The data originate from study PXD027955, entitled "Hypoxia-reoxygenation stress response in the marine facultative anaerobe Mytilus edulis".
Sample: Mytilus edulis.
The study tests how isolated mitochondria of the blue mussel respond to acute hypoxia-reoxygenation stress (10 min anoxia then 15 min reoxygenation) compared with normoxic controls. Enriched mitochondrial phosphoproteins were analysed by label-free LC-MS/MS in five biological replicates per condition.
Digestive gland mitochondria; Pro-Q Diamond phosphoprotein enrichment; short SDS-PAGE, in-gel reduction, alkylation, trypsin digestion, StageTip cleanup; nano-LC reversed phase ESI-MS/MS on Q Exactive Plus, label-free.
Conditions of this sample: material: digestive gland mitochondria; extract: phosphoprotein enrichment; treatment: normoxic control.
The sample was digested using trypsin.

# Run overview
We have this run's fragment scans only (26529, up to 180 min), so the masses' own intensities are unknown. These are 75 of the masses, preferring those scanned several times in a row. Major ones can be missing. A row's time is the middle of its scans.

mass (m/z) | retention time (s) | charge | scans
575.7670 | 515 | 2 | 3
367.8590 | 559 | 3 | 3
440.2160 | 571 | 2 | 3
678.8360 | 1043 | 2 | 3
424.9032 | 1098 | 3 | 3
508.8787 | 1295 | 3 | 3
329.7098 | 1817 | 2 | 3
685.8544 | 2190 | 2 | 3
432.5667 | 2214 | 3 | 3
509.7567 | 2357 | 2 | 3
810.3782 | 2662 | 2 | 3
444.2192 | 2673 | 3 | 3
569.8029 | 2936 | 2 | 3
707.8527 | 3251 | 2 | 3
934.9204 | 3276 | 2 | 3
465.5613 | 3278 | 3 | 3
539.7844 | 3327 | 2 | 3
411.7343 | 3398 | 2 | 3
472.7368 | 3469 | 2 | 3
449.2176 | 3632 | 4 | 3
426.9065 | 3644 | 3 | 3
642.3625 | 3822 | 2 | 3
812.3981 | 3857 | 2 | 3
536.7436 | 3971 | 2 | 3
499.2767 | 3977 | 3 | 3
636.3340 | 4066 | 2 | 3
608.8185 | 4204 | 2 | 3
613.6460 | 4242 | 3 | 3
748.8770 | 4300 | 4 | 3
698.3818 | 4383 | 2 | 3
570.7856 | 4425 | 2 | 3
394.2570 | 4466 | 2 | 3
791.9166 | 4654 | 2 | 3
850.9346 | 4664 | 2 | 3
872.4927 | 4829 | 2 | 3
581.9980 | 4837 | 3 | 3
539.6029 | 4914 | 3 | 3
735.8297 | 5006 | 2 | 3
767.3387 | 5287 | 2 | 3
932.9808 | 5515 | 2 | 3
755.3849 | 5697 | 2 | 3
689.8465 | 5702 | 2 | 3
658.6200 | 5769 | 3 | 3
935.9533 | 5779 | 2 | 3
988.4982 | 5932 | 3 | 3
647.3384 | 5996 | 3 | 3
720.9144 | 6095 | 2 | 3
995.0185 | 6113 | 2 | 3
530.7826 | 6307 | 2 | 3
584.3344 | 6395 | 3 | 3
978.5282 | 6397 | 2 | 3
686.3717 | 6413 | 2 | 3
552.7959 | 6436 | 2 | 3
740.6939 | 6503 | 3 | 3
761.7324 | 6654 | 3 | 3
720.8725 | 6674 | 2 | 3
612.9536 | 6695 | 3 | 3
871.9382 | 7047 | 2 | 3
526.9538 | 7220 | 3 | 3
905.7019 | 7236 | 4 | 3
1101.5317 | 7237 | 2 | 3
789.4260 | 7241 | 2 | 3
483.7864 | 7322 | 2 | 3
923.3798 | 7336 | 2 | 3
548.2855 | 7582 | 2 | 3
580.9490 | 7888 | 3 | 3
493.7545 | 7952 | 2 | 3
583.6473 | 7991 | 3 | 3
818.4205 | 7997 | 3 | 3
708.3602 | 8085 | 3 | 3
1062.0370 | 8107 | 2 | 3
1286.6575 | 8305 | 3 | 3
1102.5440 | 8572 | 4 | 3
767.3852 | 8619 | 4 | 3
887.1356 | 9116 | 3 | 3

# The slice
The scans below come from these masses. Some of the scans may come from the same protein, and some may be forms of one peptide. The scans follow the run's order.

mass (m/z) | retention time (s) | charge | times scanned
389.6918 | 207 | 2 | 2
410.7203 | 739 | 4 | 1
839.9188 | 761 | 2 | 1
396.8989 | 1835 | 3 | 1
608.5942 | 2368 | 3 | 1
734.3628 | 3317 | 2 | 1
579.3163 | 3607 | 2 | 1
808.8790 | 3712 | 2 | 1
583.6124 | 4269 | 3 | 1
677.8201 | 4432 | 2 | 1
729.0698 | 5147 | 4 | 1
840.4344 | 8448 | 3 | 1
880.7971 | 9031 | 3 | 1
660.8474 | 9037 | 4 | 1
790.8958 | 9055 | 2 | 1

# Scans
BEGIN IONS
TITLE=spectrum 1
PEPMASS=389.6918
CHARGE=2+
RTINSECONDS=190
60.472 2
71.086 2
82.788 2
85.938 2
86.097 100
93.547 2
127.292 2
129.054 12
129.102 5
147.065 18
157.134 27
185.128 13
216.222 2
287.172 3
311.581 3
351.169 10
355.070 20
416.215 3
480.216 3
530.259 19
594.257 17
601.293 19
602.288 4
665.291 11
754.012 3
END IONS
Leading candidate: LANEGM[Oxidation]K
Probability: 99%
Could also be: none
Assigned peaks: 86.097 (Imm-L/I), 129.102 (y1-18), 157.134 (a2), 185.128 (b2), 287.172 (y3-64), 351.169 (y3), 416.215 (y4-64), 480.216 (y4), 530.259 (y5-64), 594.257 (y5), 601.293 (y6-64), 665.291 (y6)

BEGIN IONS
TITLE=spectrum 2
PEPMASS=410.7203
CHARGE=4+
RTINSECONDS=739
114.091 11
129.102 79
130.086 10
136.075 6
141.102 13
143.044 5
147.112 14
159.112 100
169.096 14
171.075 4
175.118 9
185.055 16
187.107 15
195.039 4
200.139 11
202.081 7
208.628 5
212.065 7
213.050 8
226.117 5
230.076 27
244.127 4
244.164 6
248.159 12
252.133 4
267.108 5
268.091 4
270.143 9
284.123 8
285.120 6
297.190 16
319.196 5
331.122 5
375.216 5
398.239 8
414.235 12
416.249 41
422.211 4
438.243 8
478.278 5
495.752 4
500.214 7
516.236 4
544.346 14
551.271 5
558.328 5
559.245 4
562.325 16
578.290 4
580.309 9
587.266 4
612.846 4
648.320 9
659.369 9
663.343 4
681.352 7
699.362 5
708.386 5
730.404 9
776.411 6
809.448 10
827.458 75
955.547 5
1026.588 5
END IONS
Leading candidate: SVDNTPAKPADKPATK
Probability: 99%
Could also be: none
Assigned peaks: 129.102 (y1-18), 130.086 (y1-17), 147.112 (y1), 159.112 (a2), 169.096 (b2-18), 187.107 (b2), 200.139 (internal AK), 202.081 (internal DN-28), 208.628 (y4(2+)), 230.076 (internal DN), 244.127 (internal DK), 248.159 (y2), 252.133 (internal TPA-18), 270.143 (internal TPA), 284.123 (b3-18), 297.190 (internal PAK), 319.196 (y3), 331.122 (internal DNT), 375.216 (y11(3+)), 398.239 (y4-18), 414.235 (y8(2+)), 416.249 (y4), 478.278 (y9(2+)), 544.346 (y5), 562.325 (y11(2+)), 580.309 (internal PAKPAD), 612.846 (y12(2+)), 659.369 (y6), 730.404 (y7), 809.448 (y8-18), 827.458 (y8), 955.547 (y9), 1026.588 (y10)

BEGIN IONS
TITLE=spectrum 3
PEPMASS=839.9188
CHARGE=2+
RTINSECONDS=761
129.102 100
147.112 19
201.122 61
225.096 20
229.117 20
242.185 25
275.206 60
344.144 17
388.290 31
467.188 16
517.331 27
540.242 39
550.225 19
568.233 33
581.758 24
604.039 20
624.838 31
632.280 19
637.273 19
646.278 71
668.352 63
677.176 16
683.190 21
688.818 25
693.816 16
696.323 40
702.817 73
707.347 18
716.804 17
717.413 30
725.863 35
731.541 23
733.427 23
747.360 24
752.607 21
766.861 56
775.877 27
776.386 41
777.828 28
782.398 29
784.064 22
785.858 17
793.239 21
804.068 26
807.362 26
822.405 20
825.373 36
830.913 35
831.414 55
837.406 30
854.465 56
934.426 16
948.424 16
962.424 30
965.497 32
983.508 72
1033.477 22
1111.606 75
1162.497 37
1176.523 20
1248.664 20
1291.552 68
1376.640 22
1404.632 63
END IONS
Leading candidate: DIDSHKEHAEELKK
Probability: 90%
Could also be: none
Assigned peaks: 129.102 (y1-18), 147.112 (y1), 201.122 (a2), 225.096 (internal SH), 229.117 (b2), 242.185 (internal LK), 275.206 (y2), 344.144 (b3), 388.290 (y3), 467.188 (internal EHAE), 517.331 (y4), 540.242 (a5), 550.225 (b5-18), 568.233 (b5), 581.758 (b10(2+)), 624.838 (y10(2+)), 637.273 (b11-18(2+)), 646.278 (b11(2+)), 668.352 (y11(2+)), 693.816 (b12-18(2+)), 696.323 (b6), 702.817 (b12(2+)), 717.413 (y6), 725.863 (y12(2+)), 766.861 (b13(2+)), 782.398 (y13(2+)), 807.362 (b7-18), 825.373 (b7), 830.913 (precursor-18(2+)), 831.414 (precursor-17(2+)), 854.465 (y7), 962.424 (b8), 965.497 (y8-18), 983.508 (y8), 1033.477 (b9), 1111.606 (y9), 1162.497 (b10), 1248.664 (y10), 1291.552 (b11), 1376.640 (a12), 1404.632 (b12)

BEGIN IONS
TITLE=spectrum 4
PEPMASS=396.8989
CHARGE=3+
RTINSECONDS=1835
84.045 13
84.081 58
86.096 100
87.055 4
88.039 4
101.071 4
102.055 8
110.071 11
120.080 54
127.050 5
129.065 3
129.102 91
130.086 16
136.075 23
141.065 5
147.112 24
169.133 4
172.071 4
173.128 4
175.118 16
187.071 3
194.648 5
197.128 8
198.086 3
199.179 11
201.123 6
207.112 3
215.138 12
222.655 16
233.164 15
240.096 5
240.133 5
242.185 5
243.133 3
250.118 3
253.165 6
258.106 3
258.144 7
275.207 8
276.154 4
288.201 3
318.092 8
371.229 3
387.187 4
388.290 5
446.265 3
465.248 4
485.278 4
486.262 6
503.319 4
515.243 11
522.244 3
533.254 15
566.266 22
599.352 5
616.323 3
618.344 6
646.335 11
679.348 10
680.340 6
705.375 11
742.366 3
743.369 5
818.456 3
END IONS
Leading candidate: LKELSDDLKK
Probability: 99%
Could also be: none
Assigned peaks: 84.045 (Imm-E-18), 84.081 (Imm-K-17), 86.096 (Imm-L/I), 88.039 (Imm-D), 102.055 (Imm-E), 129.102 (y1-18), 130.086 (y1-17), 147.112 (y1), 194.648 (y3(2+)), 242.185 (b2), 275.207 (y2), 318.092 (internal SDD), 371.229 (b3), 388.290 (y3), 465.248 (y8-18(2+)), 503.319 (y4), 618.344 (y5), 705.375 (y6), 818.456 (y7)

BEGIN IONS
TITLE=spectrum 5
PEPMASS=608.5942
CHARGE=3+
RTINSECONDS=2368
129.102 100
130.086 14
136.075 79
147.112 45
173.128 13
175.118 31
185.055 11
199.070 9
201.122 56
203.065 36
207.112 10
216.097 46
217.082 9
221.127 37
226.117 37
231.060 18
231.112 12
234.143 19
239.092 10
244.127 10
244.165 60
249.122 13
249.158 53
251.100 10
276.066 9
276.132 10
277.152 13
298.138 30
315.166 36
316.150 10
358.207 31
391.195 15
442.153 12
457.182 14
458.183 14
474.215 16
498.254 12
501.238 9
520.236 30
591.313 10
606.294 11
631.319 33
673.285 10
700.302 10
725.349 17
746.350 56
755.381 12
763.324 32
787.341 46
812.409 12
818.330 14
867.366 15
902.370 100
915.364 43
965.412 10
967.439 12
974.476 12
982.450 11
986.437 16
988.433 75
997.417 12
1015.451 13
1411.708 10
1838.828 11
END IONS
Leading candidate: KGQC[Carbamidomethyl]PDNDYDC[Carbamidomethyl]INPK
Probability: 99%
Could also be: none
Assigned peaks: 129.102 (y1-18), 130.086 (y1-17), 136.075 (Imm-Y), 147.112 (y1), 244.165 (y2), 358.207 (y3), 442.153 (internal PDND), 457.182 (b4-17), 458.183 (b8(2+)), 474.215 (b4), 631.319 (y5), 746.350 (y6), 915.364 (b8)
Probable co-eluting peptide: DSIDSSDTYSK (2+), giving 203.065 (b2), 234.143 (y2), 316.150 (b3), 498.254 (y4), 787.341 (y7), 902.370 (y8), 1015.451 (y9)

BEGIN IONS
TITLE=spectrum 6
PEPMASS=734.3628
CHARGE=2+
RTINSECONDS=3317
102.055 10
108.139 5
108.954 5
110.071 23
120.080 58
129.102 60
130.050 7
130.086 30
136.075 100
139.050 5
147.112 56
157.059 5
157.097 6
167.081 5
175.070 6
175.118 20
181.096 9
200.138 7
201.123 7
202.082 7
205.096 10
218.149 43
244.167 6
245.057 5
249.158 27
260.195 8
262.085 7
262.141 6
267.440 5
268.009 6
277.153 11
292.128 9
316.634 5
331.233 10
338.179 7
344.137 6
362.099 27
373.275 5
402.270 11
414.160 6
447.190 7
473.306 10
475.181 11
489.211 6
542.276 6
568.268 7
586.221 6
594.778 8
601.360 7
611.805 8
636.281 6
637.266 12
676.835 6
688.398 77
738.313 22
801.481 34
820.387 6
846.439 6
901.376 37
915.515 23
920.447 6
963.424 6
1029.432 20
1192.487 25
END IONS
Leading candidate: FGSNM[Oxidation]NISQAALAK
Probability: 99%
Could also be: none
Assigned peaks: 120.080 (Imm-F), 129.102 (y1-18), 130.086 (y1-17), 147.112 (y1), 200.138 (y2-18), 201.123 (y2-17), 205.096 (b2), 218.149 (y2), 292.128 (b3), 331.233 (y3), 402.270 (y4), 473.306 (y5), 489.211 (internal NM[Oxidation]NI), 601.360 (y6), 688.398 (y7), 801.481 (y8), 915.515 (y9)

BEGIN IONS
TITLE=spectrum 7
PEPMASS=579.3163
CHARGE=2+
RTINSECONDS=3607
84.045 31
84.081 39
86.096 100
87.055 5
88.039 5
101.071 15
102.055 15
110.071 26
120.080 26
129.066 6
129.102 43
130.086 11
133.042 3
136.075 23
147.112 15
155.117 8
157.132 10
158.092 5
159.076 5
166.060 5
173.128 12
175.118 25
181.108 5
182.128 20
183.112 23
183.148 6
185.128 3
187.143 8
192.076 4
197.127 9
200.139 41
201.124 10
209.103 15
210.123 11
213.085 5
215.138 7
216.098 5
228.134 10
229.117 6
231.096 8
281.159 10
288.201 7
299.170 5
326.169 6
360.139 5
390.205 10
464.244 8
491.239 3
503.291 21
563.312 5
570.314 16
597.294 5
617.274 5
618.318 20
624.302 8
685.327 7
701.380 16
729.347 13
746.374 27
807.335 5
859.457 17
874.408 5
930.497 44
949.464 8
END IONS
Leading candidate: QVALQDLSQR
Probability: 99%
Could also be: none
Assigned peaks: 84.045 (Imm-Q-17), 86.096 (Imm-L/I), 88.039 (Imm-D), 101.071 (a1), 157.132 (internal AL-28), 158.092 (y1-17), 173.128 (internal LS-28), 175.118 (y1), 183.112 (internal LS-18), 185.128 (internal AL), 200.139 (a2), 201.124 (internal LS), 210.123 (b2-18), 216.098 (internal SQ), 228.134 (b2), 229.117 (internal DL), 281.159 (b3-18), 299.170 (b3), 390.205 (y3), 503.291 (y4), 570.314 (precursor-18(2+)), 618.318 (y5), 729.347 (y6-17), 746.374 (y6), 859.457 (y7), 930.497 (y8)

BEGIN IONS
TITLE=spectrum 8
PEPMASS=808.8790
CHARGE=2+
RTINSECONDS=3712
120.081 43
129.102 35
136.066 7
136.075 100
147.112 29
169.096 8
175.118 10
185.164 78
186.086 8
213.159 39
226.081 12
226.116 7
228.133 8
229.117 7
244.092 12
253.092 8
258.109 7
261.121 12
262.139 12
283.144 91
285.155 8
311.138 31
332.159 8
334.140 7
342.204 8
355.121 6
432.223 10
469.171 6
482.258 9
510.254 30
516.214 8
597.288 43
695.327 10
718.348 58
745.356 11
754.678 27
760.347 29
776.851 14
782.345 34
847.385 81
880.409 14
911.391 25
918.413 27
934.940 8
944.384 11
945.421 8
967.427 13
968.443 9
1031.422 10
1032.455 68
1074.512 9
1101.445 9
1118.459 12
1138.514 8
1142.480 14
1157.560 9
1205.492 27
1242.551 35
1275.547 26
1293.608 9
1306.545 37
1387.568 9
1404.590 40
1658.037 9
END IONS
Leading candidate: LVENENASYSTFDK
Probability: 99%
Could also be: none
Assigned peaks: 120.081 (Imm-F), 129.102 (y1-18), 136.075 (Imm-Y), 147.112 (y1), 185.164 (a2), 186.086 (internal NA), 213.159 (b2), 226.081 (internal EN-18), 229.117 (internal VE), 244.092 (internal EN), 262.139 (y2), 342.204 (b3), 510.254 (y4), 597.288 (y5), 760.347 (y6), 847.385 (y7), 918.413 (y8), 1032.455 (y9), 1275.547 (y11), 1387.568 (y12-17), 1404.590 (y12)
Probable co-eluting peptide: YFTSSSGEEM[Oxidation]TSFK (2+), giving 311.138 (b2), 482.258 (y4), 1118.459 (y10), 1205.492 (y11), 1306.545 (y12)

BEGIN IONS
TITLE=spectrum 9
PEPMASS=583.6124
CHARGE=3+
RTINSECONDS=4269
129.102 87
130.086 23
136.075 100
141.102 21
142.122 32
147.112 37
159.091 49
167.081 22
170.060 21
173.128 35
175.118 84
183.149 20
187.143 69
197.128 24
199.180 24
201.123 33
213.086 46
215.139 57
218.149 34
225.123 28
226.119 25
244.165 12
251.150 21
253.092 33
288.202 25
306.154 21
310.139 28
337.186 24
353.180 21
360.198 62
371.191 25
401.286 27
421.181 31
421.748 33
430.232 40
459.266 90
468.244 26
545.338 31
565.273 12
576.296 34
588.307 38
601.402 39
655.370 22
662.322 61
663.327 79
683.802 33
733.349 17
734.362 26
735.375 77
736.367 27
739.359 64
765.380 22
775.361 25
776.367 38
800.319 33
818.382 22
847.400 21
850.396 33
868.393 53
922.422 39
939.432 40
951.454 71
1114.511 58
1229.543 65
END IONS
Leading candidate: ITPAHDYTDFEVGQR
Probability: 99%
Could also be: none
Assigned peaks: 136.075 (Imm-Y), 175.118 (y1), 187.143 (a2), 197.128 (b2-18), 215.139 (b2), 306.154 (internal PAH), 360.198 (y3), 421.181 (internal PAHD), 459.266 (y4), 588.307 (y5), 683.802 (y11(2+)), 735.375 (y6), 850.396 (y7), 951.454 (y8), 1114.511 (y9), 1229.543 (y10)

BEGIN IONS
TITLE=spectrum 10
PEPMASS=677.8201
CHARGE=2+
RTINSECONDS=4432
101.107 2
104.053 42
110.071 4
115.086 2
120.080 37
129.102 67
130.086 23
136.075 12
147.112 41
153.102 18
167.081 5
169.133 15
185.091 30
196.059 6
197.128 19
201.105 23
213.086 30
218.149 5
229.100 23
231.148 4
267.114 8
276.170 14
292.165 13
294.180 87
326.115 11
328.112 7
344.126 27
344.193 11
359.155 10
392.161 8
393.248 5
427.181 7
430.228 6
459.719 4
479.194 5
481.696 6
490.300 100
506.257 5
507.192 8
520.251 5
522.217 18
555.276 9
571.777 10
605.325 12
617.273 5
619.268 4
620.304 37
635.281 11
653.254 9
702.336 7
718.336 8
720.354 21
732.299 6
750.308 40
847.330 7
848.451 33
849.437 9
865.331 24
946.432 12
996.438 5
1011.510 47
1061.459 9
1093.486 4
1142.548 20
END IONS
Leading candidate: unidentified

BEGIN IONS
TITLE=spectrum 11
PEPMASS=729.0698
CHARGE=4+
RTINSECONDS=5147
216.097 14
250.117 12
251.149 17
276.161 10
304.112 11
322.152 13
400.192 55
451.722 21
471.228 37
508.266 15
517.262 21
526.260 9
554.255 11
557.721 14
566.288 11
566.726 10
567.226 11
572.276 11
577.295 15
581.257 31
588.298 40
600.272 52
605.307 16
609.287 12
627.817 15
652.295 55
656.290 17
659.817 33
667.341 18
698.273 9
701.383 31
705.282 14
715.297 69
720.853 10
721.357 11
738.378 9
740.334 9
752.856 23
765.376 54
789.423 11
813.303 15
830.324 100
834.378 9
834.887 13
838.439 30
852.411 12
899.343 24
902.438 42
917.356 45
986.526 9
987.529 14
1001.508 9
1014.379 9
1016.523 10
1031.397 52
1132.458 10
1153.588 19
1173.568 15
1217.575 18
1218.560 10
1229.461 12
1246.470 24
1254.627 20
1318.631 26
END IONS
Leading candidate: no confident match

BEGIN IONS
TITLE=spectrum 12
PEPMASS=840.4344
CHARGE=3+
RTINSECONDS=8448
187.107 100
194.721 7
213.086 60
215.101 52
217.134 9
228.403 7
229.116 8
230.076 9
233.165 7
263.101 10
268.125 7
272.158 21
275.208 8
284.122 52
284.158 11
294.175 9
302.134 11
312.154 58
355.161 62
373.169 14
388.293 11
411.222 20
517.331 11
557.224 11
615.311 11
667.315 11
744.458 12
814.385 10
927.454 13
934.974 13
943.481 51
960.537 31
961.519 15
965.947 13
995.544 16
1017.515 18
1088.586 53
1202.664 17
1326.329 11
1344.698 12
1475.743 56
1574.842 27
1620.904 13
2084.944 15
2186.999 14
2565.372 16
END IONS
Leading candidate: none found
Some peaks fit a peptide that may have been co-isolated: DVSALFPDVVNC[Carbamidomethyl]IQTDNLELKK (3+), giving 215.101 (b2), 275.208 (y2), 302.134 (b3), 373.169 (b4), 388.293 (y3), 517.331 (y4), 744.458 (y6), 960.537 (y8), 1475.743 (y12)

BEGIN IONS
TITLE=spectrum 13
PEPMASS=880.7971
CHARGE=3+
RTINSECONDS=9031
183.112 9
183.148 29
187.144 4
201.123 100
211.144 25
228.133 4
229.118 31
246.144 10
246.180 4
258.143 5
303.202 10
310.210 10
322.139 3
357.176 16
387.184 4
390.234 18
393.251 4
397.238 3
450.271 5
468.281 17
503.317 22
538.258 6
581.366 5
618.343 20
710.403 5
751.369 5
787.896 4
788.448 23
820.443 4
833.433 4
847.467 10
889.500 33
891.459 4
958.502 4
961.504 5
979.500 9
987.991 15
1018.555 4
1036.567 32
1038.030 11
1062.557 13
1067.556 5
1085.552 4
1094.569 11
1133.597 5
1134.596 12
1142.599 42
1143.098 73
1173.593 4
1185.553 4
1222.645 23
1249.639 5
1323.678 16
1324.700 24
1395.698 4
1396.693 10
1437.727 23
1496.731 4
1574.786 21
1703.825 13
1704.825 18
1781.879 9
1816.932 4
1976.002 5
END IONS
Leading candidate: DLQPIVSAIEHNTWFTGLDLSGVK
Probability: 99%
Could also be: none
Assigned peaks: 183.148 (internal PI-28), 201.123 (a2), 211.144 (internal PI), 229.118 (b2), 246.180 (y2), 258.143 (internal VSA), 303.202 (y3), 310.210 (internal PIV), 357.176 (b3), 387.184 (internal TGLD), 390.234 (y4), 468.281 (internal PIVSA), 503.317 (y5), 581.366 (internal PIVSAI), 618.343 (y6), 787.896 (y14(2+)), 788.448 (y8), 889.500 (y9), 987.991 (y18(2+)), 1018.555 (y10-18), 1036.567 (y10), 1085.552 (y20-17(2+)), 1133.597 (y21-18(2+)), 1142.599 (y21(2+)), 1143.098 (y21(2+) 13C), 1222.645 (y11), 1323.678 (y12), 1437.727 (y13), 1574.786 (y14), 1703.825 (y15), 1704.825 (y15 13C), 1816.932 (y16)

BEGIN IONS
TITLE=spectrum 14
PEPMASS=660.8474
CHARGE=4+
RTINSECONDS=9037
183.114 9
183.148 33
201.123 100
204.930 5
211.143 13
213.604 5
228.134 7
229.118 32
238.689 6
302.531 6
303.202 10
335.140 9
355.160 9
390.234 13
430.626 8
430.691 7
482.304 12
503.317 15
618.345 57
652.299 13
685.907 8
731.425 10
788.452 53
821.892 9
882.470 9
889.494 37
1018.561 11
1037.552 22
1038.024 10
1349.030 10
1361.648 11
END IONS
Same neutral mass as scan 13, at another charge and at about the same time. The peaks in common include scan 13's b2, y3, y4, y5, y6, y8 and y9.
Leading candidate: DLQPIVSAIEHNTWFTGLDLSGVK
Probability: 90%
Could also be: none
Assigned peaks: 183.148 (internal PI-28), 201.123 (a2), 211.143 (internal PI), 229.118 (b2), 303.202 (y3), 390.234 (y4), 503.317 (y5), 618.345 (y6), 731.425 (y7), 788.452 (y8), 889.494 (y9), 1018.561 (y10-18)

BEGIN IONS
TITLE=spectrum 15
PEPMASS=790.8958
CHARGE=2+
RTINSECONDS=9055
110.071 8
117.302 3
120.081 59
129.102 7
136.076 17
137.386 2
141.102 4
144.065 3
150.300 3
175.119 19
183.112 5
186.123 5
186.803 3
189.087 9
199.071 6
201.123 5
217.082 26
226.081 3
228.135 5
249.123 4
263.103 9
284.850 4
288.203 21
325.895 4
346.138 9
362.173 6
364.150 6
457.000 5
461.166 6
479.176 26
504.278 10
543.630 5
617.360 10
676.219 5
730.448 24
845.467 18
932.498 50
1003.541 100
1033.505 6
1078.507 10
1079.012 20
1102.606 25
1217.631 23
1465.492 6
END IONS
Leading candidate: DTFDVASDLLSELR
Probability: 99%
Could also be: none
Assigned peaks: 120.081 (Imm-F), 175.119 (y1), 183.112 (internal LS-18), 189.087 (a2), 199.071 (b2-18), 201.123 (internal LS), 217.082 (b2), 249.123 (internal TF), 263.103 (internal FD), 288.203 (y2), 346.138 (b3-18), 362.173 (internal FDV), 364.150 (b3), 461.166 (b4-18), 479.176 (b4), 504.278 (y4), 617.360 (y5), 730.448 (y6), 845.467 (y7), 932.498 (y8), 1003.541 (y9), 1102.606 (y10), 1217.631 (y11)

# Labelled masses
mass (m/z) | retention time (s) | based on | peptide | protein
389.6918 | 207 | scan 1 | LANEGM[Oxidation]K | UspA domain-containing protein (A0A8S3SU36)
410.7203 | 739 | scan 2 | SVDNTPAKPADKPATK | LRRC16 (A0A8S3SGV3)
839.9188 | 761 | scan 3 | DIDSHKEHAEELKK | UspA domain-containing protein (A0A8S3SU36)
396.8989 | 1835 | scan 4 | LKELSDDLKK | LRRC16 (A0A8S3SGV3)
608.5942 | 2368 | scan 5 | KGQC[Carbamidomethyl]PDNDYDC[Carbamidomethyl]INPK | Nicotinic receptor-associated protein 1,Protein BONZAI 1,Copine-E,Copine-5,Protein BONZAI 2,Copine-8,Copine-1,Copine-2,Copine-A,Copine-4,Copine-B,Cop ine-9,Copine-7,Copine-6,Copine-3 (A0A8S3QL98)
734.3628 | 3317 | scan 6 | FGSNM[Oxidation]NISQAALAK | Nicotinic receptor-associated protein 1,Protein BONZAI 1,Copine-E,Copine-5,Protein BONZAI 2,Copine-8,Copine-1,Copine-2,Copine-A,Copine-4,Copine-B,Cop ine-9,Copine-7,Copine-6,Copine-3 (A0A8S3QL98)
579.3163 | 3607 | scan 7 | QVALQDLSQR | PIEZO1_2 (A0A8S3URJ4)
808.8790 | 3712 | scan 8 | LVENENASYSTFDK | PIEZO1_2 (A0A8S3URJ4)
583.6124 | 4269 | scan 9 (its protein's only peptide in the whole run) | ITPAHDYTDFEVGQR | valine--tRNA ligase (A0A8S3U1T0) (rests on one peptide)
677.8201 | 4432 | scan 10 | unassigned | -
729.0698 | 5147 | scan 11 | unassigned | -
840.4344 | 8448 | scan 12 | unassigned | -
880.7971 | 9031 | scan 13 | DLQPIVSAIEHNTWFTGLDLSGVK | LRRC16 (A0A8S3SGV3)
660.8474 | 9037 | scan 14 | DLQPIVSAIEHNTWFTGLDLSGVK | LRRC16 (A0A8S3SGV3)
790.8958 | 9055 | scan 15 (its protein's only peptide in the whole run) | DTFDVASDLLSELR | Uncharacterized protein (A0A8S3QK78) (rests on one peptide)

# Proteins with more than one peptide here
- Scans 1 and 3: 2 peptides of UspA domain-containing protein (MEDL_33617, A0A8S3SU36). These scans cover residues 68-81 and 83-89 of its 205 residues.
- Scans 2, 4, 13 and 14: 3 peptides of LRRC16 (MEDL_34273, A0A8S3SGV3). These scans cover residues 148-171, 694-703 and 870-885 of its 1363 residues.
- Scans 5 and 6: 2 peptides of Nicotinic receptor-associated protein 1,Protein BONZAI 1,Copine-E,Copine-5,Protein BONZAI 2,Copine-8,Copine-1,Copine-2,Copine-A,Copine-4,Copine-B,Cop ine-9,Copine-7,Copine-6,Copine-3 (MEDL_12388, A0A8S3QL98). These scans cover residues 387-401 and 643-656 of its 832 residues.
- Scans 7 and 8: 2 peptides of PIEZO1_2 (MEDL_60183, A0A8S3URJ4). These scans cover residues 285-294 and 297-310 of its 551 residues.